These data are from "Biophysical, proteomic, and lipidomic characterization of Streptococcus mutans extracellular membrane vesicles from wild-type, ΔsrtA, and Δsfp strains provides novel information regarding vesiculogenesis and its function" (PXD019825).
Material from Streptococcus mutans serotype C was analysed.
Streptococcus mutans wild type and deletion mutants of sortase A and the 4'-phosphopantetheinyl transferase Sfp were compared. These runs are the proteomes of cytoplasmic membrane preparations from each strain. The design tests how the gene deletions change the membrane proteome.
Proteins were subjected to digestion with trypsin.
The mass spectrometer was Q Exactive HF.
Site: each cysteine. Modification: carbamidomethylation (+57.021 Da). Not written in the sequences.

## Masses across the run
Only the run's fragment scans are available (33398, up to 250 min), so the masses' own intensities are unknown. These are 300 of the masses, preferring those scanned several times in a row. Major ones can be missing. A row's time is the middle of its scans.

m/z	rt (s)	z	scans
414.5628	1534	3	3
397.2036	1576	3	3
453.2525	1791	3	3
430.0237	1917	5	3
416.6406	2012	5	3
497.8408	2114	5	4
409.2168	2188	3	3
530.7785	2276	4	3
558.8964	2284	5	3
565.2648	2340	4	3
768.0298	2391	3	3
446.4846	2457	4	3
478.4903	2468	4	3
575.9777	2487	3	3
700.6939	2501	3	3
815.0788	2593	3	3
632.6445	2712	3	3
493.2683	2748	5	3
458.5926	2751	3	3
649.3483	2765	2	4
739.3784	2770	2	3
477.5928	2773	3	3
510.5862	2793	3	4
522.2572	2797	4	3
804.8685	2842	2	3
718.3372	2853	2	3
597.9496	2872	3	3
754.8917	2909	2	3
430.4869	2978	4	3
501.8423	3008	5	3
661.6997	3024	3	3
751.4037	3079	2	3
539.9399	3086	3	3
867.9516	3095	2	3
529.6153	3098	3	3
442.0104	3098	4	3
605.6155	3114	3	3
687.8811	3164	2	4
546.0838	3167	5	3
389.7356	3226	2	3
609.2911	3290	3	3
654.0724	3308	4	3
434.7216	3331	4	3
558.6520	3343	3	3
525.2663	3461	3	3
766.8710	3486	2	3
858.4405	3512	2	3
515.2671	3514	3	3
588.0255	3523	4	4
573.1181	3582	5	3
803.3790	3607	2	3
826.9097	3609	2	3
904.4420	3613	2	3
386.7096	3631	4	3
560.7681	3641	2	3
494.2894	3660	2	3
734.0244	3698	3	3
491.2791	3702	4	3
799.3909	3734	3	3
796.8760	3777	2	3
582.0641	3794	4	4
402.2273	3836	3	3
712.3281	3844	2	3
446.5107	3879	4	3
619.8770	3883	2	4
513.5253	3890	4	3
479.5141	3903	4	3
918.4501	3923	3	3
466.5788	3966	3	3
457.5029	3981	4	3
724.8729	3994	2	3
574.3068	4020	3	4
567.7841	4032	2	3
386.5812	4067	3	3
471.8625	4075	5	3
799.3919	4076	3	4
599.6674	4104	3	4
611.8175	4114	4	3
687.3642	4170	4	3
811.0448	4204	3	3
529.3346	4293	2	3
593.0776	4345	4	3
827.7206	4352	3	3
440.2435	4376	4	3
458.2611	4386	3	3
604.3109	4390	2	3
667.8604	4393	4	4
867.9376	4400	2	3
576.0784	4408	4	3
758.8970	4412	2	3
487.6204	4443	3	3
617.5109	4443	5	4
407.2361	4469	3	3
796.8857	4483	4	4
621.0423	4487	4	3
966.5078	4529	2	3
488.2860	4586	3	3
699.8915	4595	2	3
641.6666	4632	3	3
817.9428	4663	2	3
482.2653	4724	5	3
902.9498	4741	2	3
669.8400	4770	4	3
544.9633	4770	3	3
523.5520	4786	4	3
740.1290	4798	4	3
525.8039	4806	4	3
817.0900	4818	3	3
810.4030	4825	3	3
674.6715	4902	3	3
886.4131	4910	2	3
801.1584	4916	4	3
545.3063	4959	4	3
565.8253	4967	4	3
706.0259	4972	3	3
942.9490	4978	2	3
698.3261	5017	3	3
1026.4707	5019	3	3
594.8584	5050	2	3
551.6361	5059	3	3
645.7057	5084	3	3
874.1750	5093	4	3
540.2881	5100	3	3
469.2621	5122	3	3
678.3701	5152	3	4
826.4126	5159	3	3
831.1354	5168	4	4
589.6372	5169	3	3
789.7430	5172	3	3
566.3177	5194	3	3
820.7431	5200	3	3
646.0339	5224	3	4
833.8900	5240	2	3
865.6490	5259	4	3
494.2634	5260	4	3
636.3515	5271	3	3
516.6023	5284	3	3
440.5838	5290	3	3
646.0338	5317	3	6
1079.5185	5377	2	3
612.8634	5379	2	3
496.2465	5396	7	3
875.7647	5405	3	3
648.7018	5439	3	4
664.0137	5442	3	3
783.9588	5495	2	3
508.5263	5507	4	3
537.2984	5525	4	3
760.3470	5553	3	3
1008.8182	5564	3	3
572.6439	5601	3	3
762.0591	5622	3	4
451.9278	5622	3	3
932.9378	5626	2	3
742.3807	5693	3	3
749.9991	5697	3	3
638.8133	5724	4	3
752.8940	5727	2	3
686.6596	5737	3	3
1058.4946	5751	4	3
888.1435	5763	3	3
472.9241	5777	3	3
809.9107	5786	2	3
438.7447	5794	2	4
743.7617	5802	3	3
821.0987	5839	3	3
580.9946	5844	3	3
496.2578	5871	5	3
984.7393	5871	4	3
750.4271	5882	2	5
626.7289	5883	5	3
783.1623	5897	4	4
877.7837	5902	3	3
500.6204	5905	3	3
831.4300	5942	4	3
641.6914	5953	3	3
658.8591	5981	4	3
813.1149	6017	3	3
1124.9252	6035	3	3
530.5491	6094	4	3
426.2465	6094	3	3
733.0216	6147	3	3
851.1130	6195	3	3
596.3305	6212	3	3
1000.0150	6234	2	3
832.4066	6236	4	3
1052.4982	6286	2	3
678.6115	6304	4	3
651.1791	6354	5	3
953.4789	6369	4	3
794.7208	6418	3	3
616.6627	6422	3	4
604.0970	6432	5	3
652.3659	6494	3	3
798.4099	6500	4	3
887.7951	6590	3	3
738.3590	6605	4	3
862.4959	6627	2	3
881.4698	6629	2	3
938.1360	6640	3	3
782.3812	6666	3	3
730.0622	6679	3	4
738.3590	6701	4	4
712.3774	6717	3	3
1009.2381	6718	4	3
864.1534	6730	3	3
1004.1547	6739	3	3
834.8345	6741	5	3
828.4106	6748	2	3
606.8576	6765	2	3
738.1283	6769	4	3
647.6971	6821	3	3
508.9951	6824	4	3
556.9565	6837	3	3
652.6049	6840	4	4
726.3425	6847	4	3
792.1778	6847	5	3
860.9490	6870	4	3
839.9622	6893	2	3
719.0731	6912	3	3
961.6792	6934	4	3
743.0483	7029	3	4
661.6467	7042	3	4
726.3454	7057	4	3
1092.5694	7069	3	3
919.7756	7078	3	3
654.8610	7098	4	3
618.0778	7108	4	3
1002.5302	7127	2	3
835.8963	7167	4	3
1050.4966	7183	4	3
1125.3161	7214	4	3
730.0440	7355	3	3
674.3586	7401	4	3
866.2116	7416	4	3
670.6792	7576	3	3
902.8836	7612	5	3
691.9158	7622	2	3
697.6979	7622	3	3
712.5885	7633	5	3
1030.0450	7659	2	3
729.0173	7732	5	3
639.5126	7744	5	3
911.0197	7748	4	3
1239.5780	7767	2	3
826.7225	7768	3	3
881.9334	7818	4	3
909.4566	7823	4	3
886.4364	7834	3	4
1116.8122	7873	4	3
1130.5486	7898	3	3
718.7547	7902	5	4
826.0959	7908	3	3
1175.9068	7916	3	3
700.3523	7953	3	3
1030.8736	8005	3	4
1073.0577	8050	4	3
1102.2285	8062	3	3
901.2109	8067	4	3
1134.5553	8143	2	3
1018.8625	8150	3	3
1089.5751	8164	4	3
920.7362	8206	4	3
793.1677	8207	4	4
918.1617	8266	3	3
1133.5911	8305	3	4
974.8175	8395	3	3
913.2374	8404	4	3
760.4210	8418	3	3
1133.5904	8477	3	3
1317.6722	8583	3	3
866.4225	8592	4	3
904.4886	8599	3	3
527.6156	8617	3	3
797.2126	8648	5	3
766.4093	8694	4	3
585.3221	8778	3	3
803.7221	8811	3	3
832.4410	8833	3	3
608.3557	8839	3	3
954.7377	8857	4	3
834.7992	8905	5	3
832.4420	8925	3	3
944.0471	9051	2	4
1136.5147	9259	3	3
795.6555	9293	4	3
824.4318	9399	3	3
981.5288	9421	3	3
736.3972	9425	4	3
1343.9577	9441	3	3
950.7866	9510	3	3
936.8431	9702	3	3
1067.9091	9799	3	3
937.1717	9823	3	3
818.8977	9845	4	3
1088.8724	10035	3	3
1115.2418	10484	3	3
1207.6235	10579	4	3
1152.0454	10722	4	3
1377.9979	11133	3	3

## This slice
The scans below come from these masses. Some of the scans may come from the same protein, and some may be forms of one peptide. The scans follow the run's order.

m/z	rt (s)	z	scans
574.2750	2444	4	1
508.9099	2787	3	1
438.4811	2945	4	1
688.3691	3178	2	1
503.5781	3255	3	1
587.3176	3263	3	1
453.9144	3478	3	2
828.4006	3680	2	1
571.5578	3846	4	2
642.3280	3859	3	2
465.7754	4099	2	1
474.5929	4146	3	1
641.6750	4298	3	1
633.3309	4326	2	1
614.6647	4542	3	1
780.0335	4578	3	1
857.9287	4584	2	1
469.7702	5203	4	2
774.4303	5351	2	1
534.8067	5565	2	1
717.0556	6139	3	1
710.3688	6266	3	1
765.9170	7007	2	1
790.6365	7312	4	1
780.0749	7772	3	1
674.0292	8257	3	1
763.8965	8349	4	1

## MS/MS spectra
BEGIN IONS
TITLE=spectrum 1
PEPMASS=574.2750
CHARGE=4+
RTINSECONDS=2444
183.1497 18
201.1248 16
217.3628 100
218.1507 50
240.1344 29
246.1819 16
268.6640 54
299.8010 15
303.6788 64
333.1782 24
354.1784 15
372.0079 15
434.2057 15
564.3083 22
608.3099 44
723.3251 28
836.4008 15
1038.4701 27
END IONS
Suggested sequence: EKNPIENSESKDSLDFQDAK
Match confidence: strong
Lower-ranked matches: none in contention
Protein: Mid-cell-anchored protein Z (mapZ, A0AAX1JZV0)
Assignments:
201.1248 y2-NH3
218.1507 y2
240.1344 b2-H2O
333.1782 y3
354.1784 b3-H2O
564.3083 b5-H2O
608.3099 y5
723.3251 y6
836.4008 y7
1038.4701 y9

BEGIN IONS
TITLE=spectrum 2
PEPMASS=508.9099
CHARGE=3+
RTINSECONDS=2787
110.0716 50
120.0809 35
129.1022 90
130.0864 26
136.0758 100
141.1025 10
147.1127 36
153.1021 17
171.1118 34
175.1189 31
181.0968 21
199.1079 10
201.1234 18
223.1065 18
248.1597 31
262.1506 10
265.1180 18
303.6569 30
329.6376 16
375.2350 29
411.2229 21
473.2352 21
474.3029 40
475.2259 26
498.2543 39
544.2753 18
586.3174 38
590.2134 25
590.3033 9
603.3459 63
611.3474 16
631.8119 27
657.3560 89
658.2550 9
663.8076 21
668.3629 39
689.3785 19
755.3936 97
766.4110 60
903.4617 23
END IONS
Suggested sequence: TPM[Oxidation]FEHYEVISR
Match confidence: very strong
Lower-ranked matches: none in contention
Protein: a variant or close relative of Histidine--tRNA ligase (hisS, Q8CWW2)
Assignments:
110.0716 immonium H
120.0809 immonium F
136.0758 immonium Y
171.1118 a2
175.1189 y1
181.0968 b2-H2O
199.1079 b2
201.1234 int(IS)
262.1506 y2
375.2350 y3
474.3029 y4
475.2259 y11³⁺
586.3174 y5-NH3
603.3459 y5
631.8119 y10-CH4SO²⁺
663.8076 y10²⁺
766.4110 y6
903.4617 y7
Probably mixed in: TGKADIAISGLSYTK/3 at m/z 508.95, with y1 147.1127, y2 248.1597, y3 411.2229, b5 473.2352, y4 498.2543, b7 657.3560, y6 668.3629, y7 755.3936

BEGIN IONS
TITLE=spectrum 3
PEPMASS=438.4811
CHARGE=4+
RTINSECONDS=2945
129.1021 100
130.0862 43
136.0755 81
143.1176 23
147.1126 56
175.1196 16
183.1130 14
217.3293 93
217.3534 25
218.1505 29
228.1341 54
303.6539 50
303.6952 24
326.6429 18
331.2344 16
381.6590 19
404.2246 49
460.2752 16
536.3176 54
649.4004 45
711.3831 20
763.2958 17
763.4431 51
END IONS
Suggested sequence: INEKKPDDGFFELAK
Match confidence: strong
Lower-ranked matches: none in contention
Protein: Single-stranded-DNA-specific exonuclease RecJ (recJ, A0AAX1K3K9)
Assignments:
129.1021 y1-H2O
130.0862 y1-NH3
147.1126 y1
218.1505 y2
228.1341 b2
331.2344 y3
404.2246 b7-H2O²⁺
460.2752 y4

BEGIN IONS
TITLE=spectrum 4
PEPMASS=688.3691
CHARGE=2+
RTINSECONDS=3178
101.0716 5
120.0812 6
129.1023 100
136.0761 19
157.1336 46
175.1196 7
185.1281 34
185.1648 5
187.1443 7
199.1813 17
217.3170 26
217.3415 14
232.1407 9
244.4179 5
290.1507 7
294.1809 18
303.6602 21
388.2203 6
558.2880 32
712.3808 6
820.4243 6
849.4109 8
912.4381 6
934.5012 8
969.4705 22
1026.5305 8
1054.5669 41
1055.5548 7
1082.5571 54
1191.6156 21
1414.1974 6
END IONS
Suggested sequence: ALADAARENGLKF
Match confidence: strong
Lower-ranked matches: none in contention
Protein: Large ribosomal subunit protein uL18 (rplR, Q8DS29)
Assignments:
120.0812 immonium F
157.1336 a2
185.1281 b2
294.1809 y2
912.4381 b9
934.5012 y8
969.4705 b10
1054.5669 a11
1082.5571 b11
1191.6156 y11

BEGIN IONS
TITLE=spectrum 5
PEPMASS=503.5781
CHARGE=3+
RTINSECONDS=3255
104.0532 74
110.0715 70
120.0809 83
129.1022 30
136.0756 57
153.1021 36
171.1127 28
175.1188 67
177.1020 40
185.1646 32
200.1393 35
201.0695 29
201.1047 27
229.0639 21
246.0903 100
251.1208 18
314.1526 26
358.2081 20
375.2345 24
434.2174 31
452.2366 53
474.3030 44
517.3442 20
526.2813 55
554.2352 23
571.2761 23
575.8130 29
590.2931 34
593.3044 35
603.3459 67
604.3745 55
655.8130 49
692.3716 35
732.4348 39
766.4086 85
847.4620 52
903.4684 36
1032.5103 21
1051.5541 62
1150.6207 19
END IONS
Compared with scan 2, this peptide measures about 16.00 Da lighter. Recurring here: scan 2's y1, y3, y4, y5, y6 and y7. Moved by the same mass, divided by the ion's charge: scan 2's y10²⁺ to 655.8130.
Suggested sequence: TPMFEHYEVISR
Match confidence: very strong
Lower-ranked matches: none in contention
Protein: a variant or close relative of Histidine--tRNA ligase (hisS, Q8CWW2)
Assignments:
104.0532 immonium M
110.0715 immonium H
120.0809 immonium F
136.0756 immonium Y
171.1127 a2
175.1188 y1
358.2081 y3-NH3
375.2345 y3
452.2366 y7²⁺
474.3030 y4
590.2931 y9²⁺
603.3459 y5
655.8130 y10²⁺
766.4086 y6
903.4684 y7
1032.5103 y8
Probably mixed in: MNIVGFDQSTIKR/3 at m/z 503.60, with b2 246.0903, y4 517.3442, y5 604.3745, y6 732.4348, y7 847.4620, y9 1051.5541, y10 1150.6207

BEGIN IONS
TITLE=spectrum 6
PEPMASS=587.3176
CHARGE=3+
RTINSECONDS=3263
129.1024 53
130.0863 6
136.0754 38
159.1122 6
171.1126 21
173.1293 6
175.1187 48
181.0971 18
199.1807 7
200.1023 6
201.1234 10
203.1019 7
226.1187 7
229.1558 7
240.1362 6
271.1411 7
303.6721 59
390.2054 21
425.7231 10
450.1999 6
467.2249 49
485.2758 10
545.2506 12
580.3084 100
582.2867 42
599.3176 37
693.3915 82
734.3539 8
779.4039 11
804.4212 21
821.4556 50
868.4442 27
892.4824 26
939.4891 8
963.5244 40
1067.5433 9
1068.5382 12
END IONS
Suggested sequence: KENLNPTAAQILYER
Match confidence: very strong
Lower-ranked matches: none in contention
Protein: Single-stranded-DNA-specific exonuclease RecJ (recJ, A0AAX1K3K9)
Assignments:
136.0754 immonium Y
175.1187 y1
200.1023 int(AQ)
240.1362 b2-H2O
271.1411 int(AAQ)
390.2054 b7-H2O²⁺
425.7231 b8-H2O²⁺
450.1999 y3-NH3
467.2249 y3
485.2758 b4
580.3084 y4
582.2867 b5-NH3
599.3176 b5
693.3915 y5
779.4039 b7-H2O
804.4212 y6-NH3
821.4556 y6
868.4442 b8
892.4824 y7
939.4891 b9
963.5244 y8
1067.5433 b10

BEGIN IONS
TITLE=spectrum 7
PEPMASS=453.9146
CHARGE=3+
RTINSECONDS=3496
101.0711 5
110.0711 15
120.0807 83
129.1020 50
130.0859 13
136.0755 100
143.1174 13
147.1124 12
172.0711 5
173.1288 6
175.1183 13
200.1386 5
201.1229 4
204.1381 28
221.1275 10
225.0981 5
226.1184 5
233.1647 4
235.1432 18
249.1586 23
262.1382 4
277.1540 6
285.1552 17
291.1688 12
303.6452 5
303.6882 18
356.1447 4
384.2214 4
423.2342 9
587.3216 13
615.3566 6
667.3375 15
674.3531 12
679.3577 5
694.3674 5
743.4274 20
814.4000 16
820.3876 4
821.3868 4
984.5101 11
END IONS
Suggested sequence: LYVGLFYNKDK
Match confidence: very strong
Lower-ranked matches: none in contention
Protein: Phosphopantetheine adenylyltransferase (coaD, Q8DVH2)
Assignments:
120.0807 immonium F
129.1020 y1-H2O
130.0859 y1-NH3
136.0755 immonium Y
147.1124 y1
249.1586 a2
262.1382 y2
277.1540 b2
667.3375 y5
814.4000 y6
984.5101 y8

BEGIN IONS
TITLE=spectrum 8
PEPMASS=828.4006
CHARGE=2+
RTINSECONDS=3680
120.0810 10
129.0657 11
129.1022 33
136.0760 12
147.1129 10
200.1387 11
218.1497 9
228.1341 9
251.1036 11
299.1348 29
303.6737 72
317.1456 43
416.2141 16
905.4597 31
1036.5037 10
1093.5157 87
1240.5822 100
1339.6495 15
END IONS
Suggested sequence: TSQVFGMTQETLGEK
Match confidence: strong
Lower-ranked matches: none in contention
Protein: Integral membrane protein (SMU_929c, Q8DUJ8)
Assignments:
120.0810 immonium F
129.1022 y1-H2O
147.1129 y1
200.1387 int(QV-CO)
228.1341 int(QV)
299.1348 b3-H2O
317.1456 b3
416.2141 b4
905.4597 y8
1036.5037 y9
1093.5157 y10
1240.5822 y11
1339.6495 y12

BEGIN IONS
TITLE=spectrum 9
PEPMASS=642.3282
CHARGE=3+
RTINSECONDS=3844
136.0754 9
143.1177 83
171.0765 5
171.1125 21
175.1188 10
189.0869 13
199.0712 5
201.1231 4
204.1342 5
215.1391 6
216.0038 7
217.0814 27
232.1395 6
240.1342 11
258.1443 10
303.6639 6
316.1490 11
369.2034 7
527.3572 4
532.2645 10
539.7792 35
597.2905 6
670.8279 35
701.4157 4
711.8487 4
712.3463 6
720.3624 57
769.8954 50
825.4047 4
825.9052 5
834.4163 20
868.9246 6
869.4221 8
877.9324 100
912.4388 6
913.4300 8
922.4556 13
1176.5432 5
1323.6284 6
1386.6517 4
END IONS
Suggested sequence: GISEVVFDRGGYLYHGR
Match confidence: very strong
Lower-ranked matches: none in contention
Protein: Large ribosomal subunit protein uL18 (rplR, Q8DS29)
Assignments:
136.0754 immonium Y
143.1177 a2
171.1125 b2
175.1188 y1
189.0869 int(SE-CO)
199.0712 int(SE-H2O)
201.1231 int(IS)
217.0814 int(SE)
232.1395 y2
240.1342 b3-H2O
258.1443 b3
316.1490 int(SEV)
532.2645 y4
539.7792 y9²⁺
597.2905 y10²⁺
670.8279 y11²⁺
711.8487 y12-NH3²⁺
712.3463 y12-NH3²⁺ isotope
720.3624 y12²⁺
769.8954 y13²⁺
825.4047 y14-H2O²⁺
825.9052 y14-NH3²⁺
834.4163 y14²⁺
868.9246 y15-H2O²⁺
869.4221 y15-NH3²⁺
877.9324 y15²⁺
922.4556 y8
1176.5432 y10-NH3
1323.6284 y11-NH3

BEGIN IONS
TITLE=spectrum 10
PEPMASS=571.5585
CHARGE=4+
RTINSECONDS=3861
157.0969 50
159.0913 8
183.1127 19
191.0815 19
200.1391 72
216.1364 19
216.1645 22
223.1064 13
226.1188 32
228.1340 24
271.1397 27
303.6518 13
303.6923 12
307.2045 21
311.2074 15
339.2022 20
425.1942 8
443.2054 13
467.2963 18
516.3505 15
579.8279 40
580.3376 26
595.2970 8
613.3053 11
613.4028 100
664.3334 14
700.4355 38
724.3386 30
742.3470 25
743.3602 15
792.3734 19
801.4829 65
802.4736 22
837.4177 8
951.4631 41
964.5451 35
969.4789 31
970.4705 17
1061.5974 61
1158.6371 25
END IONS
Suggested sequence: GVNIEAVHFASPPYTSPGALKK
Match confidence: strong
Lower-ranked matches: none in contention
Protein: Probable tRNA sulfurtransferase (thiI, Q8DUR1)
Assignments:
157.0969 b2
200.1391 int(NI-CO)
226.1188 int(PGA)
228.1340 int(NI)
271.1397 b3
307.2045 y6²⁺
339.2022 int(PGAL)
443.2054 int(HFAS)
467.2963 int(PGALK)
516.3505 y5
579.8279 y11²⁺
613.4028 y6
700.4355 y7
801.4829 y8
964.5451 y9
1061.5974 y10

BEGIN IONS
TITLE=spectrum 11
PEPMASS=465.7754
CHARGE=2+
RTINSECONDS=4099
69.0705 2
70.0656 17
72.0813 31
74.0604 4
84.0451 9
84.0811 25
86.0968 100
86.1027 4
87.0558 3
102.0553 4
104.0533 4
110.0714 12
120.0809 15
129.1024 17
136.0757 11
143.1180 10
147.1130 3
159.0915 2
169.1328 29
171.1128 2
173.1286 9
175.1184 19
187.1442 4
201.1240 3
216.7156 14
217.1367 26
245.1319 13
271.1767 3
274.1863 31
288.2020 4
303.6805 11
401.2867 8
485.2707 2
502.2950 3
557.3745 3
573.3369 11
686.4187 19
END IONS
Suggested sequence: LMIALDVR
Match confidence: very strong
Lower-ranked matches: none in contention
Protein: GTP cyclohydrolase 1 type 2 homolog (ORF4, P95777)
Assignments:
72.0813 immonium V
86.0968 immonium L/I
104.0533 immonium M
175.1184 y1
217.1367 a2
245.1319 b2
274.1863 y2
485.2707 y4-NH3
502.2950 y4
573.3369 y5
686.4187 y6

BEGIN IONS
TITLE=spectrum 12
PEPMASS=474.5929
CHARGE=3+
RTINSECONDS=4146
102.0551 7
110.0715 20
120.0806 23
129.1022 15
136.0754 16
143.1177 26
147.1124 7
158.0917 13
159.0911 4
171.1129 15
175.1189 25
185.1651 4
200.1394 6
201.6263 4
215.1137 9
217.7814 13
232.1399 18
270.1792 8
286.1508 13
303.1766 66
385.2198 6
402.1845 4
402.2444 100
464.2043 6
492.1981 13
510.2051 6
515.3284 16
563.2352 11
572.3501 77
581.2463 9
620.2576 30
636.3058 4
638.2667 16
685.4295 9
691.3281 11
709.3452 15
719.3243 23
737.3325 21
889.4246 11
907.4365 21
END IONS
Suggested sequence: EGWHAGVLGIVAGR
Match confidence: very strong
Lower-ranked matches: none in contention
Protein: Single-stranded-DNA-specific exonuclease RecJ (recJ, A0AAX1K3K9)
Assignments:
102.0551 a1
110.0715 immonium H
143.1177 int(LG-CO)
158.0917 y1-NH3
159.0911 immonium W
171.1129 int(LG)
175.1189 y1
201.6263 y4²⁺
215.1137 y2-NH3
232.1399 y2
270.1792 int(GVL)
286.1508 y3-NH3
303.1766 y3
385.2198 y4-NH3
402.2444 y4
492.1981 b4-H2O
510.2051 b4
515.3284 y5
563.2352 b5-H2O
572.3501 y6
581.2463 b5
620.2576 b6-H2O
638.2667 b6
685.4295 y7
719.3243 b7-H2O
737.3325 b7
889.4246 b9-H2O
907.4365 b9

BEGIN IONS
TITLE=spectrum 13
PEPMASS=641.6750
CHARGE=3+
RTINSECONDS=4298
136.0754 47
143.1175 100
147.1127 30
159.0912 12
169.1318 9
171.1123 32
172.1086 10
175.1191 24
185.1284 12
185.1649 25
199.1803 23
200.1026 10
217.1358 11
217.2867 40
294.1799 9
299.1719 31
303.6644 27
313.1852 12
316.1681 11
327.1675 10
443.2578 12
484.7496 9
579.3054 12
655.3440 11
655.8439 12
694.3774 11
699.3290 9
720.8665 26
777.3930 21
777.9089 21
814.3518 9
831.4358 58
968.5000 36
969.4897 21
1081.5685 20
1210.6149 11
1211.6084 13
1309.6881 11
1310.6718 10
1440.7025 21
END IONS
Suggested sequence: AVQAIMVELHHEGLTFK
Match confidence: very strong
Lower-ranked matches: none in contention
Protein: Probable tRNA sulfurtransferase (thiI, Q8DUR1)
Assignments:
143.1175 a2
147.1127 y1
171.1123 b2
172.1086 int(QA-CO)
185.1284 int(AI)
200.1026 int(QA)
294.1799 y2
299.1719 b3
313.1852 int(QAI)
316.1681 int(AIM)
484.7496 y8²⁺
655.3440 y11²⁺
655.8439 y11²⁺ isotope
694.3774 y6
720.8665 y12²⁺
831.4358 y7
968.5000 y8
1081.5685 y9
1210.6149 y10
1211.6084 y10 isotope
1309.6881 y11
1440.7025 y12

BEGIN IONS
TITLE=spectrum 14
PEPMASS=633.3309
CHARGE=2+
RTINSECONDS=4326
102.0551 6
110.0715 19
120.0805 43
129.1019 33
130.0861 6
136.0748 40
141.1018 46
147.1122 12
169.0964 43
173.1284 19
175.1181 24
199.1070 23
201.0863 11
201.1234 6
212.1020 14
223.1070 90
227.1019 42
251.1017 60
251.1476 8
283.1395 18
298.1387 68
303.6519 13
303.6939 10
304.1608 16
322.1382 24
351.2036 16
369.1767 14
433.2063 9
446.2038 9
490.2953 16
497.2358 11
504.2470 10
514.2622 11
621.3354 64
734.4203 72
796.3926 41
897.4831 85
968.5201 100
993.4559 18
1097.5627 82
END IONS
Suggested sequence: APEAYLMTLTR
Match confidence: very strong
Lower-ranked matches: none in contention
Protein: Probable tRNA sulfurtransferase (thiI, Q8DUR1)
Assignments:
102.0551 immonium E
136.0748 immonium Y
141.1018 a2
169.0964 b2
175.1181 y1
199.1070 int(PE-CO)
201.0863 int(EA)
227.1019 int(PE)
298.1387 b3
369.1767 b4
490.2953 y4
621.3354 y5
734.4203 y6
897.4831 y7
968.5201 y8
1097.5627 y9

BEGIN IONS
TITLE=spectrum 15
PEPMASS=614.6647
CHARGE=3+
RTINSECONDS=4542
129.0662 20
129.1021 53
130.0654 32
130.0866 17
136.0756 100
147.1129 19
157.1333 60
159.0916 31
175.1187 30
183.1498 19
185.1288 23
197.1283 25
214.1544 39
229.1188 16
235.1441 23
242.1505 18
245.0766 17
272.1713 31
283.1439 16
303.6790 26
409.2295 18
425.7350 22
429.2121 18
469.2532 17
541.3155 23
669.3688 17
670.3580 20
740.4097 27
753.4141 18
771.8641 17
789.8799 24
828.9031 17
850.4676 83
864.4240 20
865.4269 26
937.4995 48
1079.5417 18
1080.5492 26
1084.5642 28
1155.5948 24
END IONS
Suggested sequence: QIFGIQAFSPSYKVEK
Match confidence: strong
Lower-ranked matches: none in contention
Protein: Probable tRNA sulfurtransferase (thiI, Q8DUR1)
Assignments:
129.1021 y1-H2O
130.0866 y1-NH3
136.0756 immonium Y
147.1129 y1
214.1544 a2
229.1188 int(VE)
242.1505 b2
425.7350 y7²⁺
429.2121 b4-NH3
469.2532 y8²⁺
541.3155 b5-H2O
669.3688 b6-H2O
670.3580 b6-NH3
740.4097 b7-H2O
753.4141 y6
850.4676 y7
937.4995 y8
1084.5642 y9
1155.5948 y10

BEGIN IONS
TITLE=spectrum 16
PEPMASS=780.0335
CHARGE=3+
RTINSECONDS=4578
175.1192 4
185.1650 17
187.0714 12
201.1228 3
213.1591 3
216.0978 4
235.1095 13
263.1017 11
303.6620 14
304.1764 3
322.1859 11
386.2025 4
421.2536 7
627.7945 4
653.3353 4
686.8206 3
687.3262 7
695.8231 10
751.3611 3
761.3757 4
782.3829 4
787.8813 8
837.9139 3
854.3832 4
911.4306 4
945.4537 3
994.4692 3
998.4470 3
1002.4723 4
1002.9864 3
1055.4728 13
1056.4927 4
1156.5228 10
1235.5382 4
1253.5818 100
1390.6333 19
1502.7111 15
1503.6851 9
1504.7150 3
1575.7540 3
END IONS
Suggested sequence: not identified

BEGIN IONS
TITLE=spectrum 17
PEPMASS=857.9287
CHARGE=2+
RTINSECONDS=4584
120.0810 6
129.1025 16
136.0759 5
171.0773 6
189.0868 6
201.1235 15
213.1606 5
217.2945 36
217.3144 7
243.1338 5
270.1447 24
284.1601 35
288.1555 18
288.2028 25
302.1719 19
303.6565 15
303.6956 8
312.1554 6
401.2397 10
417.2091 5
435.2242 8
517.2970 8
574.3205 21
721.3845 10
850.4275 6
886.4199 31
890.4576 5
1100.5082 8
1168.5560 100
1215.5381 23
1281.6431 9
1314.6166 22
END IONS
Suggested sequence: TSLVVDSYEFGPSVSK
Match confidence: very strong
Lower-ranked matches: none in contention
Protein: YSIRK-type signal peptide-containing protein (IGS65_004230, A0AAX1K4H8)
Assignments:
120.0810 immonium F
129.1025 y1-H2O
136.0759 immonium Y
171.0773 b2-H2O
189.0868 b2
284.1601 b3-H2O
302.1719 b3
401.2397 b4
417.2091 y8-NH3²⁺
517.2970 y5
574.3205 y6
721.3845 y7
850.4275 y8
1100.5082 y10
1215.5381 y11
1314.6166 y12

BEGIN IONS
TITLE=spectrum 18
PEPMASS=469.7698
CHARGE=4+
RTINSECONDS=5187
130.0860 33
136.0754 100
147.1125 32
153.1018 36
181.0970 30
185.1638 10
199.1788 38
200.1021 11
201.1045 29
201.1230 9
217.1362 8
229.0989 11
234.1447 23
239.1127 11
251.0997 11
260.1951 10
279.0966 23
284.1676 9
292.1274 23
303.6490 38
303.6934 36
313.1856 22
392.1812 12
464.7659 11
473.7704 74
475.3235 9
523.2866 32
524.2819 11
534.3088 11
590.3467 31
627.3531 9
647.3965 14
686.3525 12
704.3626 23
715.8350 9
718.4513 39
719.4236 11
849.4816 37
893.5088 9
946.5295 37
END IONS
Suggested sequence: QALIDYLIPMKDKLSK
Match confidence: very strong
Lower-ranked matches: none in contention
Protein: Histidine--tRNA ligase (hisS, Q8CWW2)
Assignments:
130.0860 y1-NH3
136.0754 immonium Y
147.1125 y1
200.1021 b2
201.1045 int(PM-CO)
201.1230 int(LS)
229.0989 int(PM)
234.1447 y2
251.0997 int(DY-CO)
279.0966 int(DY)
313.1856 b3
392.1812 int(IDY)
464.7659 y8-H2O²⁺
473.7704 y8²⁺
475.3235 y4
523.2866 b5-H2O
590.3467 y5
686.3525 b6-H2O
704.3626 b6
718.4513 y6
849.4816 y7
946.5295 y8

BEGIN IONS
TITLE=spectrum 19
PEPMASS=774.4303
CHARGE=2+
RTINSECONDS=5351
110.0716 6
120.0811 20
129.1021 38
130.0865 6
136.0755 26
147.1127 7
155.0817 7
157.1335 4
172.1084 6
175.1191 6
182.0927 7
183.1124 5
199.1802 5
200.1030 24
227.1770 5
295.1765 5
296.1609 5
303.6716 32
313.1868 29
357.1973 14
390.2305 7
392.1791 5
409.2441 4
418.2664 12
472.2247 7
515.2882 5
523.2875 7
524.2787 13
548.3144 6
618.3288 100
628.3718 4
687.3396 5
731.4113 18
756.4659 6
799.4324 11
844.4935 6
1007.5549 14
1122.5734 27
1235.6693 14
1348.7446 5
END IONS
Relative to scan 18, the neutral mass is about 328.20 Da lighter. Shared peaks include scan 18's b2, b3 and y1. Shifted by that mass: that scan's y8 to 618.3288 (y5 here).
Suggested sequence: QALIDYLIPMKDK
Match confidence: very strong
Lower-ranked matches: none in contention
Protein: Histidine--tRNA ligase (hisS, Q8CWW2)
Assignments:
129.1021 y1-H2O
130.0865 y1-NH3
136.0755 immonium Y
147.1127 y1
172.1084 a2
182.0927 b2-H2O
199.1802 int(LI-CO)
200.1030 b2
227.1770 int(LI)
295.1765 b3-H2O
296.1609 b3-NH3
313.1868 b3
357.1973 int(PMK)
390.2305 y3
392.1791 int(IDY)
409.2441 b4-NH3
472.2247 int(PMKD)
523.2875 b5-H2O
524.2787 b5-NH3
618.3288 y5
687.3396 b6-NH3
731.4113 y6
799.4324 b7-H2O
844.4935 y7
1007.5549 y8
1122.5734 y9
1235.6693 y10
1348.7446 y11

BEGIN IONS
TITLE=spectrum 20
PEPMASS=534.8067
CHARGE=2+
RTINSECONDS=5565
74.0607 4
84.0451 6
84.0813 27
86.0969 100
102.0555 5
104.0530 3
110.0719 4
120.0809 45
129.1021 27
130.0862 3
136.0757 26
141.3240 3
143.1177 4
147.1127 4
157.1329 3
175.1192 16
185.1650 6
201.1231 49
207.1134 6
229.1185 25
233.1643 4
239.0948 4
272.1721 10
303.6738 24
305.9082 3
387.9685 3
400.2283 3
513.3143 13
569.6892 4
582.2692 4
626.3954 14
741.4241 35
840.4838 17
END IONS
Suggested sequence: DLVDLLQPR
Match confidence: very strong
Lower-ranked matches: none in contention
Protein: NADPH-dependent 7-cyano-7-deazaguanine reductase (queF, Q8DUL0)
Assignments:
84.0451 immonium Q-NH3
86.0969 immonium L/I
175.1192 y1
201.1231 a2
229.1185 b2
272.1721 y2
400.2283 y3
513.3143 y4
626.3954 y5
741.4241 y6
840.4838 y7

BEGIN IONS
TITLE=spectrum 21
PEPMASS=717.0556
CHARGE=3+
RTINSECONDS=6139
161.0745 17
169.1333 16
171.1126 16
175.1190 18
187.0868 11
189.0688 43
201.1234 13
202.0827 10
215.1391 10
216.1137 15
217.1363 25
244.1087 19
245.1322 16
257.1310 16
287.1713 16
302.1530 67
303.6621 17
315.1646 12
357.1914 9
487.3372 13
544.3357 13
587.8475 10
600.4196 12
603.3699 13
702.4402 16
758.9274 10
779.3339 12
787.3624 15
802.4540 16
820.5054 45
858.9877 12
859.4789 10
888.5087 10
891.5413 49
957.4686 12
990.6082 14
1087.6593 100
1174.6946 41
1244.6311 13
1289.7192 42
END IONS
Suggested sequence: GMLMLSGGIDSPVAGYLALKR
Match confidence: very strong
Lower-ranked matches: none in contention
Protein: Probable tRNA sulfurtransferase (thiI, Q8DUR1)
Assignments:
161.0745 a2
171.1126 int(GI)
175.1190 y1
189.0688 b2
201.1234 int(LS)
202.0827 int(SGG)
217.1363 int(ML-CO)
245.1322 int(ML)
302.1530 b3
315.1646 int(LSGG)
487.3372 y4
544.3357 y10²⁺
587.8475 y11²⁺
600.4196 y5
758.9274 y15²⁺
820.5054 y7
858.9877 y17²⁺
891.5413 y8
990.6082 y9
1087.6593 y10
1174.6946 y11
1289.7192 y12

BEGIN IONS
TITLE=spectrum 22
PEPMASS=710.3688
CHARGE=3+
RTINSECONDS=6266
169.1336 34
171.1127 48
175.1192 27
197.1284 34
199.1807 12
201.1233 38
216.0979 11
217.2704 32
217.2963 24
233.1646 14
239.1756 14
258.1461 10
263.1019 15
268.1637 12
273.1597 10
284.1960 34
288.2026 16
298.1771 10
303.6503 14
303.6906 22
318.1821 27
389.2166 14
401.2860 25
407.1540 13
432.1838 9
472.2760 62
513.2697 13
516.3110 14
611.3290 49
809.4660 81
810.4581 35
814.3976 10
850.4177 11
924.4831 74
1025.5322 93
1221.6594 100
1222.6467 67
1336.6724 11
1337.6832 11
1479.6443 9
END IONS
Suggested sequence: IGLFAGSFDPVTN[Deamidated]GHVDIIR
Match confidence: very strong
Lower-ranked matches: none in contention
Protein: Phosphopantetheine adenylyltransferase (coaD, Q8DVH2)
Assignments:
169.1336 int(PV-CO)
171.1127 b2
175.1192 y1
197.1284 int(PV)
201.1233 int(VT)
216.0979 int(AGS)
263.1019 int(FD)
284.1960 b3
288.2026 y2
298.1771 int(PVT)
318.1821 int(GLF)
389.2166 int(GLFA)
401.2860 y3
407.1540 int(GSFD)
513.2697 y9²⁺
516.3110 y4
611.3290 y11²⁺
809.4660 y7
814.3976 y15²⁺
924.4831 y8
1025.5322 y9
1221.6594 y11
1336.6724 y12
1337.6832 y12 isotope

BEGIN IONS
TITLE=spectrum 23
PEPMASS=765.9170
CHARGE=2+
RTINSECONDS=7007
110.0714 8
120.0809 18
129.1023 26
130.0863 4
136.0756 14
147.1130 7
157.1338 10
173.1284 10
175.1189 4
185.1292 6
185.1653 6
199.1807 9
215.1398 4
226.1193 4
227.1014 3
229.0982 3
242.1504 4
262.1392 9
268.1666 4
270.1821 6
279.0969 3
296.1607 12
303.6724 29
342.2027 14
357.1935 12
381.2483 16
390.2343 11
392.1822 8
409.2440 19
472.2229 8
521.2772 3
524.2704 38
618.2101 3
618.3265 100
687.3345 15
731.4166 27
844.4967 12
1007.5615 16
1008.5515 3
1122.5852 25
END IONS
Against scan 19, the neutral mass is about 17.03 Da lighter. The peaks in common include scan 19's y1, y3, y5, y6, y7, y8 and y9. Moved by the same mass: scan 19's b3 to 296.1607.
Suggested sequence: [Gln->pyro-Glu]-QALIDYLIPMKDK
Match confidence: very strong
Lower-ranked matches: none in contention
Protein: Histidine--tRNA ligase (hisS, Q8CWW2)
Assignments:
129.1023 y1-H2O
130.0863 y1-NH3
136.0756 immonium Y
147.1130 y1
157.1338 int(AL-CO)
185.1292 int(AL)
229.0982 int(PM)
262.1392 y2
268.1666 a3
279.0969 int(DY)
296.1607 b3
342.2027 int(LID)
357.1935 int(PMK)
381.2483 a4
390.2343 y3
392.1822 int(IDY)
409.2440 b4
472.2229 int(PMKD)
521.2772 y4
524.2704 b5
618.3265 y5
687.3345 b6
731.4166 y6
844.4967 y7
1007.5615 y8
1122.5852 y9

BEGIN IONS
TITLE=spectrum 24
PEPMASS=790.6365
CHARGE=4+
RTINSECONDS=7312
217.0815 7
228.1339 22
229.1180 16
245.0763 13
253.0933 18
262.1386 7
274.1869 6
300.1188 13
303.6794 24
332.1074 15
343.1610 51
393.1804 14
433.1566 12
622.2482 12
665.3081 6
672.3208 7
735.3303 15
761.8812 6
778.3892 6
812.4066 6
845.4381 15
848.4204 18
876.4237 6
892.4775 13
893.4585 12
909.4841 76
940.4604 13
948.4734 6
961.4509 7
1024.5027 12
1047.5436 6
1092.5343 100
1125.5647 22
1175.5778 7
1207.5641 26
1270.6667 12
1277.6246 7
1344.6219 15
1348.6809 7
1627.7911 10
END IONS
Suggested sequence: TSEDIEAFLRPDLSQLHDPFLLNDMDK
Match confidence: strong
Lower-ranked matches: none in contention
Protein: Single-stranded-DNA-specific exonuclease RecJ (recJ, A0AAX1K3K9)
Assignments:
262.1386 y2
300.1188 b3-H2O
332.1074 int(SED)
343.1610 int(LND)
393.1804 y3
433.1566 b4
622.2482 y5
735.3303 y6
848.4204 y7
1092.5343 y9
1125.5647 y19-NH3²⁺
1207.5641 y10
1344.6219 y11

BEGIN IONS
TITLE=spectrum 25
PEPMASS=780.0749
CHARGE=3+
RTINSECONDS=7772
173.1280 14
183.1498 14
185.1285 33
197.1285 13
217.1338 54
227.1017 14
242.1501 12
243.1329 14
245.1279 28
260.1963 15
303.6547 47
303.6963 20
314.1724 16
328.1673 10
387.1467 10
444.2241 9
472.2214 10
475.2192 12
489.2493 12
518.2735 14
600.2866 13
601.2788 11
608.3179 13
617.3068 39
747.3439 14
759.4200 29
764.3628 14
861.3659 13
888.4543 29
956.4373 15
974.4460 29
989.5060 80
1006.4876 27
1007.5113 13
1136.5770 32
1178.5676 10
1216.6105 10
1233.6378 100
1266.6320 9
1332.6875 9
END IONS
Suggested sequence: FGGNIQFIEVPFTEIQEEIK
Match confidence: strong
Lower-ranked matches: none in contention
Protein: Probable tRNA sulfurtransferase (thiI, Q8DUR1)
Assignments:
197.1285 int(VP)
217.1338 int(PF-CO)
242.1501 int(IQ)
243.1329 int(IE)
245.1279 int(PF)
260.1963 y2
387.1467 int(QEE)
472.2214 b5-NH3
489.2493 b5
518.2735 y4
600.2866 b6-NH3
608.3179 y10-H2O²⁺
617.3068 b6
747.3439 b7-NH3
759.4200 y6
764.3628 b7
888.4543 y7
989.5060 y8
1006.4876 b9
1136.5770 y9
1216.6105 y10-NH3
1233.6378 y10
1332.6875 y11

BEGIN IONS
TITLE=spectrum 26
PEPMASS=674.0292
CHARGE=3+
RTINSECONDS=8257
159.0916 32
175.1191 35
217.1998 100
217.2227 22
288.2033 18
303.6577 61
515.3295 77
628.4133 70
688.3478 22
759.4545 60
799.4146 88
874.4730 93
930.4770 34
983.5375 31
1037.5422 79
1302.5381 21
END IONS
Suggested sequence: KELAELDLAYDMLNLLR
Match confidence: very strong
Lower-ranked matches: none in contention
Protein: 8-oxo-dGTP diphosphatase (IGS65_004055, A0AAX1K4J2)
Assignments:
175.1191 y1
288.2033 y2
515.3295 y4
628.4133 y5
759.4545 y6
799.4146 b7
874.4730 y7
983.5375 b9
1037.5422 y8

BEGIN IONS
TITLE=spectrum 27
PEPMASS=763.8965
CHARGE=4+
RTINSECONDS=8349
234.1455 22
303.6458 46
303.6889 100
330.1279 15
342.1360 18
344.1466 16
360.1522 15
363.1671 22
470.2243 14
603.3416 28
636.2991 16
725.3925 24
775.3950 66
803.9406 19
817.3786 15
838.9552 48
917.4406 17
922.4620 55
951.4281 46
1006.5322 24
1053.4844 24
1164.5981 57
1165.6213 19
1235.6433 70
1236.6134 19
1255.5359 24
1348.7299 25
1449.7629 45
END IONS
Suggested sequence: SNTGIYAQVIDDVAGVTLASASTLDKEVSK
Match confidence: strong
Lower-ranked matches: none in contention
Protein: Large ribosomal subunit protein uL18 (rplR, Q8DS29)
Assignments:
234.1455 y2
330.1279 int(DDV)
342.1360 b4-H2O
344.1466 int(IDD)
360.1522 b4
363.1671 int(YAQ)
636.2991 b6
725.3925 y14²⁺
817.3786 b8-H2O
838.9552 y17²⁺
917.4406 b9-NH3
1006.5322 y9
1164.5981 y11
1235.6433 y12
1348.7299 y13
1449.7629 y14

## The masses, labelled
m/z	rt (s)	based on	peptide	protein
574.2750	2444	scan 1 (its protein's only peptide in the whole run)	EKNPIENSESKDSLDFQDAK	mapZ (rests on one peptide)
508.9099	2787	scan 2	TPM[Oxidation]FEHYEVISR	a variant or close relative of hisS
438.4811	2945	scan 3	INEKKPDDGFFELAK	recJ
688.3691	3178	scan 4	ALADAARENGLKF	rplR
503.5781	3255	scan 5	TPMFEHYEVISR	a variant or close relative of hisS
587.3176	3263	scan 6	KENLNPTAAQILYER	recJ
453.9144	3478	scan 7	LYVGLFYNKDK	coaD
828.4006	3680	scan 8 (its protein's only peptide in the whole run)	TSQVFGMTQETLGEK	Integral membrane protein (Q8DUJ8) (rests on one peptide)
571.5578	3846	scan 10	GVNIEAVHFASPPYTSPGALKK	thiI
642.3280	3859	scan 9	GISEVVFDRGGYLYHGR	rplR
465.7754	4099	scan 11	LMIALDVR	ORF4
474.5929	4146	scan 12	EGWHAGVLGIVAGR	recJ
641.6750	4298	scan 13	AVQAIMVELHHEGLTFK	thiI
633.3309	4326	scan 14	APEAYLMTLTR	thiI
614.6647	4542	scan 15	QIFGIQAFSPSYKVEK	thiI
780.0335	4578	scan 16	unknown	-
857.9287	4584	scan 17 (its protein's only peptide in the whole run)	TSLVVDSYEFGPSVSK	YSIRK-type signal peptide-containing protein (A0AAX1K4H8) (rests on one peptide)
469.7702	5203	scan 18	QALIDYLIPMKDKLSK	hisS
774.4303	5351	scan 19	QALIDYLIPMKDK	hisS
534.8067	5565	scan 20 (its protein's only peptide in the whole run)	DLVDLLQPR	queF (rests on one peptide)
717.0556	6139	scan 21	GMLMLSGGIDSPVAGYLALKR	thiI
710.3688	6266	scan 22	IGLFAGSFDPVTN[Deamidated]GHVDIIR	coaD
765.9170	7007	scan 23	[Gln->pyro-Glu]-QALIDYLIPMKDK	hisS
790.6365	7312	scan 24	TSEDIEAFLRPDLSQLHDPFLLNDMDK	recJ
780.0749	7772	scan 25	FGGNIQFIEVPFTEIQEEIK	thiI
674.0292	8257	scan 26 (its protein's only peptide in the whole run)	KELAELDLAYDMLNLLR	8-oxo-dGTP diphosphatase (A0AAX1K4J2) (rests on one peptide)
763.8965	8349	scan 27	SNTGIYAQVIDDVAGVTLASASTLDKEVSK	rplR

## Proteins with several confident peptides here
- Scans 2, 5, 18, 19 and 23: 3 peptides of Histidine--tRNA ligase (hisS, Q8CWW2) or of its close relatives.
- Scans 3, 6, 12 and 24: 4 peptides of Single-stranded-DNA-specific exonuclease RecJ (recJ, A0AAX1K3K9). These scans cover residues 10-39, 43-69 and 350-363 of its 734 residues.
- Scans 4, 9 and 27: 3 peptides of Large ribosomal subunit protein uL18 (rplR, Q8DS29). These scans cover residues 36-65, 87-103 and 106-118 of its 118 residues.
- Scans 7 and 22: 2 peptides of Phosphopantetheine adenylyltransferase (coaD, Q8DVH2). These scans cover residues 5-24 and 33-43 of its 166 residues.
- Scans 10, 13, 14, 15, 21 and 25: 6 peptides of Probable tRNA sulfurtransferase (thiI, Q8DUR1). These scans cover residues 68-83, 91-107, 180-222, 233-252 and 255-265 of its 405 residues.